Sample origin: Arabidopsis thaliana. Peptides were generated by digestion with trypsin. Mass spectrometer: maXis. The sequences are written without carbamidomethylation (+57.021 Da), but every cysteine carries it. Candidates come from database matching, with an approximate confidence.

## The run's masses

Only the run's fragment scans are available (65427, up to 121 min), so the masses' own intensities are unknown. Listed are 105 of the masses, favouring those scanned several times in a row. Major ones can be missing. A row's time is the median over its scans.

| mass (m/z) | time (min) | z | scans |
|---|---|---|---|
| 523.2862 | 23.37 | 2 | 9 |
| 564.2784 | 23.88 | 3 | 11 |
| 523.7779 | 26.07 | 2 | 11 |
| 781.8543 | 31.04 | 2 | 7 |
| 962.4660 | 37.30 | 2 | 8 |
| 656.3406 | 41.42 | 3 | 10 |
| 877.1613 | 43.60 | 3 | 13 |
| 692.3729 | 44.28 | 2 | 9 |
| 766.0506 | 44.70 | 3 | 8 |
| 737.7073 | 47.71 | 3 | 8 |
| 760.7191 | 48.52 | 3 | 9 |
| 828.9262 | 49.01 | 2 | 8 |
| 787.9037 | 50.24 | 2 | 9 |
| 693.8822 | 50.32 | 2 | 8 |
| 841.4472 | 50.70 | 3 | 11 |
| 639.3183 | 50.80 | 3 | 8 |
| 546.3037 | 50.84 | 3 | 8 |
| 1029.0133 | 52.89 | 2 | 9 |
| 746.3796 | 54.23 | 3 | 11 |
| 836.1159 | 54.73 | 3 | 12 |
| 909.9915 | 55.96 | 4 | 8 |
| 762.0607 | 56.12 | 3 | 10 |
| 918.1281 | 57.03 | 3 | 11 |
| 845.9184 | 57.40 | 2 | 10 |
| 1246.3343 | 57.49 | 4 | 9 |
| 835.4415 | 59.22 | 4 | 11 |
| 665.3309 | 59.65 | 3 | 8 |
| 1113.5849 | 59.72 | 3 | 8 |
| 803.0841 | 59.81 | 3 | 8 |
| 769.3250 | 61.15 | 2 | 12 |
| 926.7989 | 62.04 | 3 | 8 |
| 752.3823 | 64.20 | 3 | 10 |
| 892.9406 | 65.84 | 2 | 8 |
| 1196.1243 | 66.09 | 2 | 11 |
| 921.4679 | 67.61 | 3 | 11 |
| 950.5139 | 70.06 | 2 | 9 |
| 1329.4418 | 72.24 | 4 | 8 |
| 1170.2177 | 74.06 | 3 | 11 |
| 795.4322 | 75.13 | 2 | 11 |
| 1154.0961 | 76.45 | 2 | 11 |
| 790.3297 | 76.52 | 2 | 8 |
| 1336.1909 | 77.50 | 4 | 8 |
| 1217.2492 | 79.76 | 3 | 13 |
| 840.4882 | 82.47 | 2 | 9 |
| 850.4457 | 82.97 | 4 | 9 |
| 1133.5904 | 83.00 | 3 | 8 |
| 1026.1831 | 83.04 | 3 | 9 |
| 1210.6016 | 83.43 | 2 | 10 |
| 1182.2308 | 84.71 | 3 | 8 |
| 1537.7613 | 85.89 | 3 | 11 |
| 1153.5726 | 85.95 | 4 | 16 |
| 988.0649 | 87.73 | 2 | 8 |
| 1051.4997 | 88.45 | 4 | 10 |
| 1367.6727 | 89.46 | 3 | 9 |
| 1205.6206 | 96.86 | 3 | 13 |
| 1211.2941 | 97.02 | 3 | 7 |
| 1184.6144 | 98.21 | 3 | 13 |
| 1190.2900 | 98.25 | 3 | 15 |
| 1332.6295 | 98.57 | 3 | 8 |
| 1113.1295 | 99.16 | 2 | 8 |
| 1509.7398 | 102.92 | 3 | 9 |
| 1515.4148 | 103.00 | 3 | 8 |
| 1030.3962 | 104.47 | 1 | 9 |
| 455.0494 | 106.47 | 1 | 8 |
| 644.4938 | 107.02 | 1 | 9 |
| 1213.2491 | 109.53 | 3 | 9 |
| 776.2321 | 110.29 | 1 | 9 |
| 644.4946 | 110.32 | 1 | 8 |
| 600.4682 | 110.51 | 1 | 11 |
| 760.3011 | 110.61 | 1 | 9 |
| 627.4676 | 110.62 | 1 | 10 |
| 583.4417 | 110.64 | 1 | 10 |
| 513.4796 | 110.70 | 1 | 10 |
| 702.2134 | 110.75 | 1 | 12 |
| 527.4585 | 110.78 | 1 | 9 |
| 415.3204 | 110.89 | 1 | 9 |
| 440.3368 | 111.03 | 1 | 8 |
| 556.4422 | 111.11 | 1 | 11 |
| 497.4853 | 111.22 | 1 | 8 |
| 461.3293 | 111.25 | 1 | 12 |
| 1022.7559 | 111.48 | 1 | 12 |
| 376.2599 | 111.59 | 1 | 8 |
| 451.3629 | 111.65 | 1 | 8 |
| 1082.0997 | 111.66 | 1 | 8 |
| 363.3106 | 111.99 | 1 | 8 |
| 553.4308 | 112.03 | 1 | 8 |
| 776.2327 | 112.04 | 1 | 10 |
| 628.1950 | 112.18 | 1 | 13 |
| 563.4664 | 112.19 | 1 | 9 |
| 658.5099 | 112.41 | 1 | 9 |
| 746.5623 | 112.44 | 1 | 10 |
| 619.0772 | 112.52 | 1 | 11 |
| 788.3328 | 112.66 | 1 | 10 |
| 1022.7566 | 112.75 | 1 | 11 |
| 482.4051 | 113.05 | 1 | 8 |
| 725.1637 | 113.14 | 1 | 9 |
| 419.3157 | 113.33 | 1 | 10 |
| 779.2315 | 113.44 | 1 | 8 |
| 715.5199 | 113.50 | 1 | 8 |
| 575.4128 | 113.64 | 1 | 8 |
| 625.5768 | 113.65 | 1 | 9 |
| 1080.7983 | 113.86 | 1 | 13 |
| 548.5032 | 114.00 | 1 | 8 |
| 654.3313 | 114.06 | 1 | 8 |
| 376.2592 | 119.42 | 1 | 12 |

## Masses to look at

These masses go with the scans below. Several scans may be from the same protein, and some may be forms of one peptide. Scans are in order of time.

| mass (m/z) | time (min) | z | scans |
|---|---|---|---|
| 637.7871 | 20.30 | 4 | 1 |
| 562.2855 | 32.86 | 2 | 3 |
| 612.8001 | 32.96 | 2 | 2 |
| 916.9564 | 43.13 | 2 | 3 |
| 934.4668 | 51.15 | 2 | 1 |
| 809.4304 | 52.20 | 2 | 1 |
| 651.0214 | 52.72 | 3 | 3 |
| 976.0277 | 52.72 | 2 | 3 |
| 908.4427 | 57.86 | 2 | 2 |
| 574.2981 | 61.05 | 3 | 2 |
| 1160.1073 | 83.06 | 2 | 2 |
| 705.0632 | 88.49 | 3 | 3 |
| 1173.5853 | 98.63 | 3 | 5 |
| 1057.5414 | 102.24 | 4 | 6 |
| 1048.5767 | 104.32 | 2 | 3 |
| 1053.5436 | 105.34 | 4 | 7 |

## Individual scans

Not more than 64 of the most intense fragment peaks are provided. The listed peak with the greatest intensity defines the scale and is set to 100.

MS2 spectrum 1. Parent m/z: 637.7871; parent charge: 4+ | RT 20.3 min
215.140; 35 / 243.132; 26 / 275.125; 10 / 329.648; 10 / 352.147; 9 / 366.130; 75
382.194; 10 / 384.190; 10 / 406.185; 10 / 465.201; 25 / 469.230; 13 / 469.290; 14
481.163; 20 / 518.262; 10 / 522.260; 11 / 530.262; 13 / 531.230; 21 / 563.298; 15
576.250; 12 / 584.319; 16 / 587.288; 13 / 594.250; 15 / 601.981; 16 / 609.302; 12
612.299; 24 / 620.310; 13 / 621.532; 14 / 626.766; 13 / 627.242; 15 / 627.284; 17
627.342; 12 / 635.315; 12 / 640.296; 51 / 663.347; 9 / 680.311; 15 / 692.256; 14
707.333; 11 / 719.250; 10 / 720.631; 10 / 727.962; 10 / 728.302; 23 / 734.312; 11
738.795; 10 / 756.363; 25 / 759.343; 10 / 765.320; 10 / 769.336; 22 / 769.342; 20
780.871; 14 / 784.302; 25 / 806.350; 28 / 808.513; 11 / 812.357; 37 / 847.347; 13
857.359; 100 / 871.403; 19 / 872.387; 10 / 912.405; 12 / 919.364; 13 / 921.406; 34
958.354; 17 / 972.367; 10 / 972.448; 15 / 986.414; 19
Identified fragments:
| m/z | ion |
|---|---|
| 215.140 | a2 |
| 243.132 | b2 |
| 366.130 | internal SDY |
| 465.201 | internal SDYV |
| 469.290 | y4 |
| 584.319 | y5 |
| 620.310 | b11^2+ |
| 626.766 | y11^2+ |
| 640.296 | b12-NH3^2+ |
| 707.333 | b6 |
| 756.363 | y7 |
| 765.320 | y14^2+ |
| 769.336 | y21^3+ |
| 812.357 | y22^3+ |
| 857.359 | y16^2+ |
| 871.403 | y8 |
| 912.405 | y17-H2O^2+ |
| 921.406 | y17^2+ |
| 986.414 | y9 |
Potential peptides: {"IESDYVKPSYGGHEDDGDDGHKK": "confident"}
Protein: Uncharacterized protein (AXX17_At3g31880, A0A178VBF3)

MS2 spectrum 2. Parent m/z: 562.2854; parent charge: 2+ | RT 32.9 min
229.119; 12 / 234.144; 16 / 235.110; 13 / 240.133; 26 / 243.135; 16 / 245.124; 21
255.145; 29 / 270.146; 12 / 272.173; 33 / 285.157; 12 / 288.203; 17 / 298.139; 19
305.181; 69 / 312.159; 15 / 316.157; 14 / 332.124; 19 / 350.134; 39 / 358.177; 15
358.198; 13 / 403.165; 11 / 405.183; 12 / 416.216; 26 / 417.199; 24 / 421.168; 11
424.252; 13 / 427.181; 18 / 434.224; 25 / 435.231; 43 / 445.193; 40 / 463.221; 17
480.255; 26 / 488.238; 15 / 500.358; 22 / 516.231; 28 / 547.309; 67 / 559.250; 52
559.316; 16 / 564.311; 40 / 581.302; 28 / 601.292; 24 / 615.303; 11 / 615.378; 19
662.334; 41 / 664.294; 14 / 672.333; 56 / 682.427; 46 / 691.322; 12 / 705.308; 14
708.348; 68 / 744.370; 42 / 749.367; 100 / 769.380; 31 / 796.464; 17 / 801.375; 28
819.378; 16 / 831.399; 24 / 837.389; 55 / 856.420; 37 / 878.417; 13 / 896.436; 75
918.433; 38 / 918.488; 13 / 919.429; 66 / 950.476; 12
Identified fragments:
| m/z | ion |
|---|---|
| 234.144 | y2 |
| 305.181 | y3 |
| 332.124 | internal FSD-H2O |
| 350.134 | internal FSD |
| 358.177 | b3-NH3 |
| 416.216 | y4-H2O |
| 417.199 | y4-NH3 |
| 434.224 | y4 |
| 445.193 | internal SDLE |
| 463.221 | internal FSDL |
| 547.309 | y5 |
| 559.250 | b5-H2O |
| 662.334 | y6 |
| 672.333 | b6-H2O |
| 749.367 | y7 |
| 801.375 | b7-H2O |
| 878.417 | y8-H2O |
| 896.436 | y8 |
Potential peptides: {"QVFSDLEASK": "confident"}
Protein: AMP deaminase (AMPD, O80452)

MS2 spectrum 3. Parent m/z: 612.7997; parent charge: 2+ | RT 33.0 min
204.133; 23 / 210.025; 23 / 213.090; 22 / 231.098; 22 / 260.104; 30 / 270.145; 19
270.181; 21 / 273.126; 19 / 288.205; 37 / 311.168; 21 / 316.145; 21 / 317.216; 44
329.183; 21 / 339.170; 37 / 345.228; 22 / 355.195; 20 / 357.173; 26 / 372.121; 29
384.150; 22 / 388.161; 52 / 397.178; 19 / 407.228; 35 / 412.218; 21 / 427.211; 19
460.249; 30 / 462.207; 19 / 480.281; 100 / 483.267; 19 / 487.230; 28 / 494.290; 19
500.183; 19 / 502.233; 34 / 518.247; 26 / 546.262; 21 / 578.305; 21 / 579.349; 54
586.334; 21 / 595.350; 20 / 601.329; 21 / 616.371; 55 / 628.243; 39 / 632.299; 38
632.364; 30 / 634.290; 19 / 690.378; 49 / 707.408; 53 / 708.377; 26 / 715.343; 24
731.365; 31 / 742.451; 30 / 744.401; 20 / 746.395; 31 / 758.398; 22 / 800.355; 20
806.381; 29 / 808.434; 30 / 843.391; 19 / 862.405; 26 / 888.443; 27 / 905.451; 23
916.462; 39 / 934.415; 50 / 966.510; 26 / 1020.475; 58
Identified fragments:
| m/z | ion |
|---|---|
| 204.133 | y2 |
| 231.098 | a2 |
| 317.216 | y3 |
| 372.121 | b3-H2O |
| 388.161 | internal MQQ |
| 480.281 | y4 |
| 487.230 | internal MQQV |
| 500.183 | b4-H2O |
| 579.349 | y5 |
| 628.243 | b5-H2O |
| 690.378 | y6-NH3 |
| 707.408 | y6 |
| 966.510 | y8 |
Potential peptides: {"EEMQQVYLGK": "confident"}
Protein: AMP deaminase (AMPD, O80452)

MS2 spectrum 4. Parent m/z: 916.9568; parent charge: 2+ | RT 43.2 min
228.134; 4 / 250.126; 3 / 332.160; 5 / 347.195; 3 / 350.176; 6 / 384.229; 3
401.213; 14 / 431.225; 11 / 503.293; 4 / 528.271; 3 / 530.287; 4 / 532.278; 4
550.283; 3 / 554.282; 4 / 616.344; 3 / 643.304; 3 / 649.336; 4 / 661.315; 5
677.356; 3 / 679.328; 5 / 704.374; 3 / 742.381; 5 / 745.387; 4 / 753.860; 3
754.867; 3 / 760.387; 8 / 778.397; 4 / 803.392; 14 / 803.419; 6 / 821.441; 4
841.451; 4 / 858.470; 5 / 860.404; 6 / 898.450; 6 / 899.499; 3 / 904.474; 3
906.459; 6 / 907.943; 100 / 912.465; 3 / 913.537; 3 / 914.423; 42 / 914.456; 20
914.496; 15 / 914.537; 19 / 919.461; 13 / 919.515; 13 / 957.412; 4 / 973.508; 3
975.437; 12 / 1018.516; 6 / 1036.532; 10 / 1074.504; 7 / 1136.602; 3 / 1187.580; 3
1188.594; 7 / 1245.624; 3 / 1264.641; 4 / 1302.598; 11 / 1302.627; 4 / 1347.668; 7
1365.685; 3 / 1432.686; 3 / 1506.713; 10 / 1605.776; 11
Identified fragments:
| m/z | ion |
|---|---|
| 228.134 | b2 |
| 384.229 | b4 |
| 401.213 | y3 |
| 616.344 | y5 |
| 643.304 | y11-NH3^2+ |
| 742.381 | b7-NH3 |
| 745.387 | y6 |
| 753.860 | y13^2+ |
| 803.392 | y14^2+ |
| 841.451 | b8-NH3 |
| 858.470 | b8 |
| 860.404 | y7 |
| 907.943 | p-H2O^2+ |
| 957.412 | y8-H2O |
| 973.508 | b9 |
| 975.437 | y8 |
| 1074.504 | y9 |
| 1187.580 | y10 |
| 1302.627 | y11 |
| 1432.686 | b13 |
| 1506.713 | y13 |
| 1605.776 | y14 |
Potential peptides: {"QVVGFDLVDDESKPER": "confident"}
Protein: AMP deaminase (AMPD, O80452)

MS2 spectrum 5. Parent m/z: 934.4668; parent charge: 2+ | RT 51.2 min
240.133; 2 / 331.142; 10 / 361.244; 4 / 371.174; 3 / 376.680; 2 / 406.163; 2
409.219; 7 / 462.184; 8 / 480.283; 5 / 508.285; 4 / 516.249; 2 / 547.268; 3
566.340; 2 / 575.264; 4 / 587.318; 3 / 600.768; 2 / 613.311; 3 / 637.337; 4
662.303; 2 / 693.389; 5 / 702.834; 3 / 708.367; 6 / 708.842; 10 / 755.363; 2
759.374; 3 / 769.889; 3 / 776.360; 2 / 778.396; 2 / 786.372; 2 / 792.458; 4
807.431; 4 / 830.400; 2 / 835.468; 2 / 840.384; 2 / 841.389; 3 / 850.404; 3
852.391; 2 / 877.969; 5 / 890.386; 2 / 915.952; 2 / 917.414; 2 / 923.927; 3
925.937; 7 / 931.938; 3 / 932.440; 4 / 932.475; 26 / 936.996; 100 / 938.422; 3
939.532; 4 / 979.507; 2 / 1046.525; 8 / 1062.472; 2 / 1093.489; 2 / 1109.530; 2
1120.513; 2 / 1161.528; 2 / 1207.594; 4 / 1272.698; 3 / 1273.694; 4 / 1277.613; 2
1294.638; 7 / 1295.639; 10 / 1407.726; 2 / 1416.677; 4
Identified fragments:
| m/z | ion |
|---|---|
| 480.283 | y4 |
| 516.249 | b4 |
| 769.889 | y12^2+ |
| 776.360 | b12^2+ |
| 835.468 | y7 |
| 1161.528 | b9 |
Potential peptides: {"DTIWKEEMQQVYLGK": "fairly confident"}
Protein: AMP deaminase (AMPD, O80452)

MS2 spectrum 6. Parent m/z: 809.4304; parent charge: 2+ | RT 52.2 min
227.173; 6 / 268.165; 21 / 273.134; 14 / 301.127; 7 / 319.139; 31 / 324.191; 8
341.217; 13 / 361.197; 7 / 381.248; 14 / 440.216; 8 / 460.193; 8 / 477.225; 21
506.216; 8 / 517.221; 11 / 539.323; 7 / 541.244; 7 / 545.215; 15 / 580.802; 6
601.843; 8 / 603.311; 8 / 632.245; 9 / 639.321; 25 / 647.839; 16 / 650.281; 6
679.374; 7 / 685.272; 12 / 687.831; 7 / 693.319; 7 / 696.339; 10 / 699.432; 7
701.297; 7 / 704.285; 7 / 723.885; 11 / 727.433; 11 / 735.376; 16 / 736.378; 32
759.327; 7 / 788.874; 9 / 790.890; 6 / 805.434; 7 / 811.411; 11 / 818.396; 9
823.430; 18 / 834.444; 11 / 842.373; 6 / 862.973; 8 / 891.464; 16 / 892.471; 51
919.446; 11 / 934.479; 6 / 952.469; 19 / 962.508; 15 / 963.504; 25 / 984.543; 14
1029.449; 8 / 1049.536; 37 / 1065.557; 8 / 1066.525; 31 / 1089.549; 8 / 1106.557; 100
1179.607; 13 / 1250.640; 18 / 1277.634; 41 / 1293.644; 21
Identified fragments:
| m/z | ion |
|---|---|
| 227.173 | b2 |
| 324.191 | b3-NH3 |
| 341.217 | b3 |
| 639.321 | y13^2+ |
| 679.374 | y7 |
| 687.831 | y14-NH3^2+ |
| 696.339 | y14^2+ |
| 823.430 | y9 |
| 834.444 | b8-H2O |
| 952.469 | y10 |
| 1065.557 | y11 |
| 1277.634 | y13 |
Potential peptides: {"LLNPDLEGSGSLFAGK": "fairly confident"}
Protein: hypothetical protein (AT9943_LOCUS2194, A0A7G2DZG2)

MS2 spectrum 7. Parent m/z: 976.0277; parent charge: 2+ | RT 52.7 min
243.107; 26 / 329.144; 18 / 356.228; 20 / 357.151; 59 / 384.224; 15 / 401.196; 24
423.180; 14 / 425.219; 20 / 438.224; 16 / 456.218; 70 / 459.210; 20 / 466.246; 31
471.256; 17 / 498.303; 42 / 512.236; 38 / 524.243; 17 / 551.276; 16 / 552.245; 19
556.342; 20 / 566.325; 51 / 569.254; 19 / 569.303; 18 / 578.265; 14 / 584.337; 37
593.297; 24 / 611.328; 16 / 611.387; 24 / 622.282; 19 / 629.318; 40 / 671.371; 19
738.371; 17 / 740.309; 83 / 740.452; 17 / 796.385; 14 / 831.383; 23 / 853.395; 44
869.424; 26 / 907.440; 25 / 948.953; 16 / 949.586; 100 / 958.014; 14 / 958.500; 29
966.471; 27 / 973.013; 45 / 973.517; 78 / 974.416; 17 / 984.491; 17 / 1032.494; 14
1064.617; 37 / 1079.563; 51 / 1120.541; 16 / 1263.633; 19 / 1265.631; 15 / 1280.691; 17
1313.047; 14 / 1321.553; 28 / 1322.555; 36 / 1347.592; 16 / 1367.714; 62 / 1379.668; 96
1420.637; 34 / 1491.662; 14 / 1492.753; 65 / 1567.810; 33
Identified fragments:
| m/z | ion |
|---|---|
| 356.228 | a4 |
| 384.224 | b4 |
| 471.256 | b5 |
| 498.303 | y4 |
| 556.342 | a6 |
| 566.325 | b6-H2O |
| 584.337 | b6 |
| 611.387 | y5 |
| 671.371 | b7 |
| 949.586 | y8 |
| 1064.617 | y9 |
| 1280.691 | y11 |
| 1367.714 | y12 |
Potential peptides: {"GLNVSLSTDDPLQIHLTK": "fairly confident"}
Protein: AMP deaminase (AMPD, O80452)

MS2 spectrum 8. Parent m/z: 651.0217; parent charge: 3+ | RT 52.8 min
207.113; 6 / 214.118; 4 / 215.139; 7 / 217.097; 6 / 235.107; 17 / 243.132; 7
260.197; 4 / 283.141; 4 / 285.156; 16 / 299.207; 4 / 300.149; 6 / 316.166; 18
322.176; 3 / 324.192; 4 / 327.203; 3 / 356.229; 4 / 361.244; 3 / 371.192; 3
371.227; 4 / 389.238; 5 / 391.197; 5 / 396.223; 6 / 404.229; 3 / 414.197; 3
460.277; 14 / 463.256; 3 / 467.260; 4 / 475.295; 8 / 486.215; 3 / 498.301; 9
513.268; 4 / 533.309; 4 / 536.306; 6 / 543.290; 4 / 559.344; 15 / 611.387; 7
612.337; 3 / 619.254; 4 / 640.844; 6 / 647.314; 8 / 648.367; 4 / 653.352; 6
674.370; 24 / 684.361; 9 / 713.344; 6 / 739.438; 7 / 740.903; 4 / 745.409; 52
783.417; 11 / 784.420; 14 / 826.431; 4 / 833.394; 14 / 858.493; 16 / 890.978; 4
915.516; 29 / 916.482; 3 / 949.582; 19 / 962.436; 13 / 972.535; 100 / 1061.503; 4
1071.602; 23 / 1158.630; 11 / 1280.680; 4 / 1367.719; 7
Same neutral mass as scan 7, in a different charge state and at about the same time. The peaks in common include scan 7's y4, y5, y8, y11 and y12.
Identified fragments:
| m/z | ion |
|---|---|
| 285.156 | b3 |
| 361.244 | y3 |
| 475.295 | y8^2+ |
| 498.301 | y4 |
| 611.387 | y5 |
| 640.844 | y11^2+ |
| 684.361 | y12^2+ |
| 739.438 | y6 |
| 740.903 | y13^2+ |
| 784.420 | y14^2+ |
| 890.978 | y16^2+ |
| 949.582 | y8 |
| 1280.680 | y11 |
| 1367.719 | y12 |
Potential peptides: {"GLNVSLSTDDPLQIHLTK": "confident"}
Protein: AMP deaminase (AMPD, O80452)

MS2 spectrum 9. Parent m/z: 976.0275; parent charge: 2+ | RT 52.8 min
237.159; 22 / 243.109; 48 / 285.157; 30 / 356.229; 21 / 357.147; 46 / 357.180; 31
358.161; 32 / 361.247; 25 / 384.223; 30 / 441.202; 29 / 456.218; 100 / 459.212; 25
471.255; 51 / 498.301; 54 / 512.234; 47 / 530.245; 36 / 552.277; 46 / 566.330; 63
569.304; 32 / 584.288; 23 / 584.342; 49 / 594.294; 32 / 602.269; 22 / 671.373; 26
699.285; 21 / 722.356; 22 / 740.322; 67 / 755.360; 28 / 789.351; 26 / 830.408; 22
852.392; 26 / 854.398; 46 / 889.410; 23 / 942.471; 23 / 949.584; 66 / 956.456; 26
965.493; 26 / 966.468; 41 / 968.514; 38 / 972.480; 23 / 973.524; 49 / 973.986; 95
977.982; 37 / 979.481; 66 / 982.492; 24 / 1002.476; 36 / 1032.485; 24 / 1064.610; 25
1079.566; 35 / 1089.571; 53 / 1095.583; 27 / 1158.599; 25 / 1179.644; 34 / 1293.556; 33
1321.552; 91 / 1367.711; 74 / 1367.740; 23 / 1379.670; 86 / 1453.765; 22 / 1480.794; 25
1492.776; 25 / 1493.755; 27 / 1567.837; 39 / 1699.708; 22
Same precursor as scan 7 and at about the same time. Recurring here: scan 7's b4, b5, b6, b7, y4, y8, y9 and y12.
Identified fragments:
| m/z | ion |
|---|---|
| 285.157 | b3 |
| 356.229 | a4 |
| 361.247 | y3 |
| 384.223 | b4 |
| 441.202 | internal DDPL |
| 471.255 | b5 |
| 498.301 | y4 |
| 566.330 | b6-H2O |
| 584.342 | b6 |
| 671.373 | b7 |
| 949.584 | y8 |
| 1002.476 | b10 |
| 1064.610 | y9 |
| 1179.644 | y10 |
| 1367.711 | y12 |
| 1453.765 | b14 |
| 1480.794 | y13 |
| 1567.837 | y14 |
Potential peptides: {"GLNVSLSTDDPLQIHLTK": "confident"}
Protein: AMP deaminase (AMPD, O80452)

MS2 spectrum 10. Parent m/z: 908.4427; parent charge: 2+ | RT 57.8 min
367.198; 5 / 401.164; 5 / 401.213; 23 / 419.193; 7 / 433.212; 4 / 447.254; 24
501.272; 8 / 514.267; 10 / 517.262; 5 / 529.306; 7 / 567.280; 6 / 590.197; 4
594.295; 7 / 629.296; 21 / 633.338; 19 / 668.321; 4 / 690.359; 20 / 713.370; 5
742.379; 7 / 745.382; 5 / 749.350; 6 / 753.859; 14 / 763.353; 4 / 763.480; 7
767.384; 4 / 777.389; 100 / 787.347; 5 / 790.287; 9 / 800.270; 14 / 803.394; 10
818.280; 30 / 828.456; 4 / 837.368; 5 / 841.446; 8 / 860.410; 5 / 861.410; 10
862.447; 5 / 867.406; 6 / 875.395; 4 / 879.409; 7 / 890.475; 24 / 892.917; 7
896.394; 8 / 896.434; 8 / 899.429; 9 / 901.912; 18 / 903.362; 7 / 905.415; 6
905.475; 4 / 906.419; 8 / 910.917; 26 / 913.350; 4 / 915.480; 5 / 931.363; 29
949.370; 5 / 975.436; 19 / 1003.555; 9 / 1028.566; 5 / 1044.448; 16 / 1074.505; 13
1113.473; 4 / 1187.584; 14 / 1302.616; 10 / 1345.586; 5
Against scan 4, the neutral mass is about 17.03 Da lighter. Recurring here: scan 4's y6, y7, y8, y9, y10, y11, y13^2+ and y14^2+. Shifted by that mass: scan 4's b4 to 367.198, b8 to 841.446.
Identified fragments:
| m/z | ion |
|---|---|
| 367.198 | b4 |
| 401.213 | y3 |
| 419.193 | internal VGFD |
| 514.267 | b5 |
| 529.306 | y4 |
| 594.295 | y10^2+ |
| 629.296 | b6 |
| 742.379 | b7 |
| 745.382 | y6 |
| 753.859 | y13^2+ |
| 803.394 | y14^2+ |
| 841.446 | b8 |
| 860.410 | y7 |
| 899.429 | p-H2O^2+ |
| 975.436 | y8 |
| 1074.505 | y9 |
| 1187.584 | y10 |
| 1302.616 | y11 |
Potential peptides: {"(pyro)-QVVGFDLVDDESKPER": "confident"}
Protein: AMP deaminase (AMPD, O80452)

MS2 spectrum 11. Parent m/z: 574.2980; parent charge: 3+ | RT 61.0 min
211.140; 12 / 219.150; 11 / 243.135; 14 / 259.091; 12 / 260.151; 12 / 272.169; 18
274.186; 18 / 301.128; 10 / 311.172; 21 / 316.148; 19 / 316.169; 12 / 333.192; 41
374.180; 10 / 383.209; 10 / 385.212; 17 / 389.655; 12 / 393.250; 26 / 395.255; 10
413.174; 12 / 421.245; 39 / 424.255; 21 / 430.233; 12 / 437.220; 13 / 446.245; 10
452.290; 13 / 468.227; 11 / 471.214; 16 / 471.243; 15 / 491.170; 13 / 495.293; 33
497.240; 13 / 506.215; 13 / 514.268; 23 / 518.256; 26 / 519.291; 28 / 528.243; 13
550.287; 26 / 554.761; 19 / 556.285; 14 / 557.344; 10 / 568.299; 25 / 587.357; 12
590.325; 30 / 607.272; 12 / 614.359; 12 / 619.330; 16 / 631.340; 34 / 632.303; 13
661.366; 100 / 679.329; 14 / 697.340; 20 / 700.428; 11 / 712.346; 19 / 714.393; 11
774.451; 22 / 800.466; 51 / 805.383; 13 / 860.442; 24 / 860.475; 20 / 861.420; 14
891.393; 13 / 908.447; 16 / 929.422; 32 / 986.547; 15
Identified fragments:
| m/z | ion |
|---|---|
| 260.151 | y4^2+ |
| 316.169 | y2-NH3 |
| 333.192 | y2 |
| 421.245 | b4-H2O |
| 471.243 | internal LVEE |
| 519.291 | y4 |
| 550.287 | b5-H2O |
| 568.299 | b5 |
| 590.325 | y5 |
| 661.366 | y6 |
| 679.329 | b6-H2O |
| 697.340 | b6 |
| 774.451 | y7 |
| 929.422 | b8-H2O |
Potential peptides: {"EPLVEEYSIAASVWK": "confident"}
Protein: AMP deaminase (AMPD, O80452)

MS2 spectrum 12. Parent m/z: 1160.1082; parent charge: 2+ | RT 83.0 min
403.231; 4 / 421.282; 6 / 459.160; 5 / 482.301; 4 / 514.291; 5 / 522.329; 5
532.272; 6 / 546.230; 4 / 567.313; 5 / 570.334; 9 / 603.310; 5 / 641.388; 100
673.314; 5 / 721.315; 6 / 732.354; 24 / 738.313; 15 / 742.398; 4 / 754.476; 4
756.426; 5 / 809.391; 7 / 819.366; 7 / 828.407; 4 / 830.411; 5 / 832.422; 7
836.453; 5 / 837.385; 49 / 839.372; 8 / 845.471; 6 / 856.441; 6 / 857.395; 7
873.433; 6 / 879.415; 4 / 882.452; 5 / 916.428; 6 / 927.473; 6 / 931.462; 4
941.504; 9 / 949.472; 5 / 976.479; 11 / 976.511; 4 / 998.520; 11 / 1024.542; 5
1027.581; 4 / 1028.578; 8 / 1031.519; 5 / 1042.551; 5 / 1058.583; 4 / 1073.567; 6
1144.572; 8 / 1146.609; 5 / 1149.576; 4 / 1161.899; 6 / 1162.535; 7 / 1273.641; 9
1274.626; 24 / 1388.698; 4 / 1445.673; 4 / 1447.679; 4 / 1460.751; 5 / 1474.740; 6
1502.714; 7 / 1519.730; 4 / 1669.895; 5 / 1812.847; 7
Identified fragments:
| m/z | ion |
|---|---|
| 403.231 | y3 |
| 532.272 | y4 |
| 603.310 | y5 |
| 732.354 | y6 |
| 756.426 | b7-H2O |
| 845.471 | b8 |
| 927.473 | y8-NH3 |
| 1027.581 | b10-H2O |
| 1274.626 | y11 |
| 1474.740 | y13 |
Potential peptides: {"EAVLFTLASLSDQLVEAEDLR": "fairly confident"}
Protein: hypothetical protein (AT9943_LOCUS2194, A0A7G2DZG2)

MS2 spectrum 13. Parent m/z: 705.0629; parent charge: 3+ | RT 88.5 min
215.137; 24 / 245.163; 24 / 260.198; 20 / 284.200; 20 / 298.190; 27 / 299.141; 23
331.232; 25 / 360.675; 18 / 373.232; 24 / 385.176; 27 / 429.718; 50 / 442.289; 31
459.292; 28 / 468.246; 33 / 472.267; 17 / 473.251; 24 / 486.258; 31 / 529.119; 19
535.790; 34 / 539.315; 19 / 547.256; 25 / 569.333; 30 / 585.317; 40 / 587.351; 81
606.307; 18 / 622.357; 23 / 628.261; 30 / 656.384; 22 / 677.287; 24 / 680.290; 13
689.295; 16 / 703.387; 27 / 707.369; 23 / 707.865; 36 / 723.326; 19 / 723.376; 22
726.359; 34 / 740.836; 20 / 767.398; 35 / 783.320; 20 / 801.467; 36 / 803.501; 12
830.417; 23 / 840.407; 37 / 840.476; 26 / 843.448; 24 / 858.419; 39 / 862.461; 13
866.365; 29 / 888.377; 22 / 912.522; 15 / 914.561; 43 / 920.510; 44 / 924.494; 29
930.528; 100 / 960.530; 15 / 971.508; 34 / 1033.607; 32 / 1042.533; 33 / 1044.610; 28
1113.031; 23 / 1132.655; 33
Identified fragments:
| m/z | ion |
|---|---|
| 260.198 | y2 |
| 331.232 | y3 |
| 459.292 | y4 |
| 587.351 | y5 |
| 628.261 | b6-H2O |
| 840.407 | b8-H2O |
| 858.419 | b8 |
| 912.522 | y8-H2O |
| 930.528 | y8 |
| 971.508 | b9 |
Potential peptides: {"QATDETLVLVLETLQQAIK": "fairly confident"}
Protein: hypothetical protein (AT9943_LOCUS2194, A0A7G2DZG2)

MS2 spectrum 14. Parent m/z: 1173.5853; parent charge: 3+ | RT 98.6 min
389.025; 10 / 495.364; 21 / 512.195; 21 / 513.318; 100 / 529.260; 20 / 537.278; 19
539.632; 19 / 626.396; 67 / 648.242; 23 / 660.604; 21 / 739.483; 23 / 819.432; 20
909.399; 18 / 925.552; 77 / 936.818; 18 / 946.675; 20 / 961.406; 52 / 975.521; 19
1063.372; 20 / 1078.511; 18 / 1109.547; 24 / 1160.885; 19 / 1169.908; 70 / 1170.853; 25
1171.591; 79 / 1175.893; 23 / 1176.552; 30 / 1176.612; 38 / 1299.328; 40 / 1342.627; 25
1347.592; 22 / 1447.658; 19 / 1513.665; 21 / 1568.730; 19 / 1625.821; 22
Identified fragments:
| m/z | ion |
|---|---|
| 513.318 | y4 |
| 626.396 | y5 |
| 739.483 | y6 |
| 925.552 | y7 |
| 961.406 | b8 |
| 1347.592 | b11 |
Potential peptides: {"MSEWDQLASWIVNNDLYSENVVWLIQLPR": "tentative"}
Protein: AMP deaminase (AMPD, O80452), if the peptide is right

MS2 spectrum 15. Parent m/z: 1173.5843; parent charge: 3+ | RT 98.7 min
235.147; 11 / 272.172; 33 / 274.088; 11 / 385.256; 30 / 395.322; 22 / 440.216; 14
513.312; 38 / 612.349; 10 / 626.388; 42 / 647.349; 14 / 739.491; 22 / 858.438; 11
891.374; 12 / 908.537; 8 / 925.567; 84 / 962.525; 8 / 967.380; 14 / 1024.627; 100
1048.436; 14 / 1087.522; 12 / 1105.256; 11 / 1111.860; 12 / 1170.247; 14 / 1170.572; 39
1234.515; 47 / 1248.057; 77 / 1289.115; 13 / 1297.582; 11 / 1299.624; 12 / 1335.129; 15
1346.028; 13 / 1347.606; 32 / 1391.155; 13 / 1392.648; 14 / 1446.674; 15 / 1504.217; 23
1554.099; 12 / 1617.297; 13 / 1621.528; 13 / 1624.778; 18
Identified fragments:
| m/z | ion |
|---|---|
| 272.172 | y2 |
| 385.256 | y3 |
| 513.312 | y4 |
| 626.388 | y5 |
| 739.491 | y6 |
| 908.537 | y7-NH3 |
| 925.567 | y7 |
| 1024.627 | y8 |
| 1048.436 | b9 |
| 1234.515 | b10 |
| 1347.606 | b11 |
| 1446.674 | b12 |
Potential peptides: {"MSEWDQLASWIVNNDLYSENVVWLIQLPR": "fairly confident"}
Protein: AMP deaminase (AMPD, O80452)

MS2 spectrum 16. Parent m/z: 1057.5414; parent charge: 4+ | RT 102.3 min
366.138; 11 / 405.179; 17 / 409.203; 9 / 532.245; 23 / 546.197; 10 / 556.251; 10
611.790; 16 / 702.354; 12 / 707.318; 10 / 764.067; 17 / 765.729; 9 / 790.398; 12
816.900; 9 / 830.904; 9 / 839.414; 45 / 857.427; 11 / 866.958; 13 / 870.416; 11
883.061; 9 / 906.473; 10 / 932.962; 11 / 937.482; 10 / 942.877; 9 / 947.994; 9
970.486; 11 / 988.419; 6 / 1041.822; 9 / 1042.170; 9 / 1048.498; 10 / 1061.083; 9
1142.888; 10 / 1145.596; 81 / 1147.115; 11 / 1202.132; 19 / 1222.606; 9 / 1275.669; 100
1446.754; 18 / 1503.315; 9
Identified fragments:
| m/z | ion |
|---|---|
| 532.245 | b5 |
| 764.067 | y20^3+ |
| 866.958 | y15^2+ |
| 1145.596 | y20^2+ |
| 1202.132 | y21^2+ |
| 1275.669 | y22^2+ |
| 1446.754 | y25^2+ |
| 1503.315 | y26^2+ |
Potential peptides: {"DM(ox)GIVTSFQNILDNIFIPLFEATVDPDSHPQLHVFLK": "tentative"}
Protein: AMP deaminase (AMPD, O80452), if the peptide is right

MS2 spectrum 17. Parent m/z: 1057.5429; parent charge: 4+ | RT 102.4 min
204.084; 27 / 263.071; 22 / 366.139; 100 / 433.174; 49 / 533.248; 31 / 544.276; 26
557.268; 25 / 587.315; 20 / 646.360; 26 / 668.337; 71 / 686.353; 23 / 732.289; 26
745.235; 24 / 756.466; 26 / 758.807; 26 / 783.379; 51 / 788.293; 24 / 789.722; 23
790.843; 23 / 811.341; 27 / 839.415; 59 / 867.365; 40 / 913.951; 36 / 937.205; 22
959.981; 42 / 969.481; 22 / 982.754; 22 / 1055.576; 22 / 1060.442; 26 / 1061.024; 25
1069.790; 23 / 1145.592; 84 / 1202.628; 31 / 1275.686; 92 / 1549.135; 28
Identified fragments:
| m/z | ion |
|---|---|
| 263.071 | b2 |
| 433.174 | b4 |
| 756.466 | y6 |
| 1145.592 | y20^2+ |
| 1275.686 | y22^2+ |
Potential peptides: {"DM(ox)GIVTSFQNILDNIFIPLFEATVDPDSHPQLHVFLK": "tentative"}
Protein: AMP deaminase (AMPD, O80452), if the peptide is right

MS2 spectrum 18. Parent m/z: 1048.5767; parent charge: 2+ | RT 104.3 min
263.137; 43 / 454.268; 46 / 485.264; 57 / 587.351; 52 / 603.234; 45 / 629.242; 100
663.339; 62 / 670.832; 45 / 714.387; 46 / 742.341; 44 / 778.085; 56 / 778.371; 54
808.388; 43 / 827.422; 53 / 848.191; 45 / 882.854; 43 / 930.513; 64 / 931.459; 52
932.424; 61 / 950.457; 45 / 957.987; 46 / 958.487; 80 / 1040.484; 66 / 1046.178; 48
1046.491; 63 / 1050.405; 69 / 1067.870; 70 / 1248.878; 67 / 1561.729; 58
Identified fragments:
| m/z | ion |
|---|---|
| 587.351 | y5 |
| 629.242 | b6 |
| 930.513 | y8 |
Potential peptides: {"(pyro)-QATDETLVLVLETLQQAIK": "tentative"}
Protein: hypothetical protein (AT9943_LOCUS2194, A0A7G2DZG2), if the peptide is right

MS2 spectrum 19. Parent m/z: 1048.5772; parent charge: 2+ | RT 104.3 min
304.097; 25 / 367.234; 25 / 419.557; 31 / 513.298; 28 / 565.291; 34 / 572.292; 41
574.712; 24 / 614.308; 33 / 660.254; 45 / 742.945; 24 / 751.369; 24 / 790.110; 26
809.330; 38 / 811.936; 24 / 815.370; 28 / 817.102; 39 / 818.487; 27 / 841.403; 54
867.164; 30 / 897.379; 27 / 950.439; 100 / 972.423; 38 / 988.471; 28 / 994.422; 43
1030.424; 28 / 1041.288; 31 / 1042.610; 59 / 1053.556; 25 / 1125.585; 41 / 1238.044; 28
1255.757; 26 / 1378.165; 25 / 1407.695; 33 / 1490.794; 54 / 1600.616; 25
Identified fragments:
| m/z | ion |
|---|---|
| 513.298 | y9-H2O^2+ |
| 841.403 | b8 |
| 1053.556 | b10 |
| 1255.757 | y11 |
Potential peptides: {"(pyro)-QATDETLVLVLETLQQAIK": "tentative"}
Protein: hypothetical protein (AT9943_LOCUS2194, A0A7G2DZG2), if the peptide is right

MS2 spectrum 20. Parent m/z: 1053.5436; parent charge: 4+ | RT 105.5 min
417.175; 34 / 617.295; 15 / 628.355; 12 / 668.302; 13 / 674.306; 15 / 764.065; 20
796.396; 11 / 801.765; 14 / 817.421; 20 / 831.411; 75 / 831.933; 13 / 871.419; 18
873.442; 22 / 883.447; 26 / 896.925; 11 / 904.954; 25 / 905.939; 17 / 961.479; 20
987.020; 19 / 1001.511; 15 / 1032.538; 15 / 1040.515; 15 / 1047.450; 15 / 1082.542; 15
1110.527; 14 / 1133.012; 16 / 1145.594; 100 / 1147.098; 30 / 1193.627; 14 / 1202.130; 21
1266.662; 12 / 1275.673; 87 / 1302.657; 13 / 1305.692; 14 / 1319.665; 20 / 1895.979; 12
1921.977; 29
Identified fragments:
| m/z | ion |
|---|---|
| 417.175 | b4 |
| 617.295 | b6 |
| 764.065 | y20^3+ |
| 801.765 | y21^3+ |
| 1040.515 | y18^2+ |
| 1145.594 | y20^2+ |
| 1193.627 | y21-NH3^2+ |
| 1202.130 | y21^2+ |
| 1266.662 | y22-H2O^2+ |
| 1275.673 | y22^2+ |
| 1302.657 | b12-NH3 |
| 1319.665 | b12 |
| 1921.977 | b17 |
Potential peptides: {"DMGIVTSFQNILDNIFIPLFEATVDPDSHPQLHVFLK": "tentative"}
Protein: AMP deaminase (AMPD, O80452), if the peptide is right

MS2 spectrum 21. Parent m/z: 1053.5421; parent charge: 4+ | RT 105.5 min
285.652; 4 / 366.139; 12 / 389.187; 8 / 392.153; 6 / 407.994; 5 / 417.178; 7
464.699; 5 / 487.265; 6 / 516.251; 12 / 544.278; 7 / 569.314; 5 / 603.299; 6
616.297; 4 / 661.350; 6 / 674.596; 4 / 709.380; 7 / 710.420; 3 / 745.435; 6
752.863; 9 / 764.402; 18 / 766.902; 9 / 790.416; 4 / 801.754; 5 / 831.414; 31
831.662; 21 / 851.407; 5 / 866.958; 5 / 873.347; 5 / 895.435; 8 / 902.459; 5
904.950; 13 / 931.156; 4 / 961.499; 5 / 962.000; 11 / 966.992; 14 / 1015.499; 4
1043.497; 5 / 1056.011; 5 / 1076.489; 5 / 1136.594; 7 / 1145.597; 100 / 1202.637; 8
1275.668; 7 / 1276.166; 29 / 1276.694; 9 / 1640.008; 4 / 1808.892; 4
Identified fragments:
| m/z | ion |
|---|---|
| 389.187 | a4 |
| 417.178 | b4 |
| 516.251 | b5 |
| 709.380 | y12^2+ |
| 766.902 | y13^2+ |
| 801.754 | y21^3+ |
| 851.407 | b8 |
| 866.958 | y15^2+ |
| 902.459 | y16^2+ |
| 966.992 | y17^2+ |
| 1076.489 | b10-NH3 |
| 1136.594 | y20-H2O^2+ |
| 1145.597 | y20^2+ |
| 1275.668 | y22^2+ |
| 1808.892 | b16 |
Potential peptides: {"DMGIVTSFQNILDNIFIPLFEATVDPDSHPQLHVFLK": "fairly confident"}
Protein: AMP deaminase (AMPD, O80452)

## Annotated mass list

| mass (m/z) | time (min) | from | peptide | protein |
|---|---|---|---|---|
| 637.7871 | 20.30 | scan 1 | IESDYVKPSYGGHEDDGDDGHKK | Uncharacterized protein (A0A178VBF3) |
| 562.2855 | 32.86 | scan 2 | QVFSDLEASK | AMPD |
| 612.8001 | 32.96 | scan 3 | EEMQQVYLGK | AMPD |
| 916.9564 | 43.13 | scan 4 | QVVGFDLVDDESKPER | AMPD |
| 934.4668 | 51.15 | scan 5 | DTIWKEEMQQVYLGK | AMPD |
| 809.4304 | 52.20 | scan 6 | LLNPDLEGSGSLFAGK | hypothetical protein (A0A7G2DZG2) |
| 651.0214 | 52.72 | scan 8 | GLNVSLSTDDPLQIHLTK | AMPD |
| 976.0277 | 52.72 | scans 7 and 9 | GLNVSLSTDDPLQIHLTK | AMPD |
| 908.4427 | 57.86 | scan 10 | (pyro)-QVVGFDLVDDESKPER | AMPD |
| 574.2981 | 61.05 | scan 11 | EPLVEEYSIAASVWK | AMPD |
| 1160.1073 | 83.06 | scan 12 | EAVLFTLASLSDQLVEAEDLR | hypothetical protein (A0A7G2DZG2) |
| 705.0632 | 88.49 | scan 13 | QATDETLVLVLETLQQAIK | hypothetical protein (A0A7G2DZG2) |
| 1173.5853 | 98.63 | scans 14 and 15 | MSEWDQLASWIVNNDLYSENVVWLIQLPR | AMPD |
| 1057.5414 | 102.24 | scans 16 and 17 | DM(ox)GIVTSFQNILDNIFIPLFEATVDPDSHPQLHVFLK (uncertain) | AMPD, if the peptide is right |
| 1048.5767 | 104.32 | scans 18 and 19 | (pyro)-QATDETLVLVLETLQQAIK (uncertain) | hypothetical protein (A0A7G2DZG2), if the peptide is right |
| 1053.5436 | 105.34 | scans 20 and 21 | DMGIVTSFQNILDNIFIPLFEATVDPDSHPQLHVFLK | AMPD |

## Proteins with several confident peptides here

- Scans 2, 3, 4, 5, 7, 8, 9, 10, 11, 15 and 21: 8 peptides of AMP deaminase (AMPD, O80452). These scans cover residues 497-506, 521-549, 556-608, 728-760 and 816-830 of its 839 residues. Scans 14, 16, 17 and 20 may belong here too.
- Scans 6, 12 and 13: 3 peptides of hypothetical protein (AT9943_LOCUS2194, A0A7G2DZG2). These scans cover residues 438-458, 561-579 and 735-750 of its 1024 residues. Scans 18 and 19 may belong here too.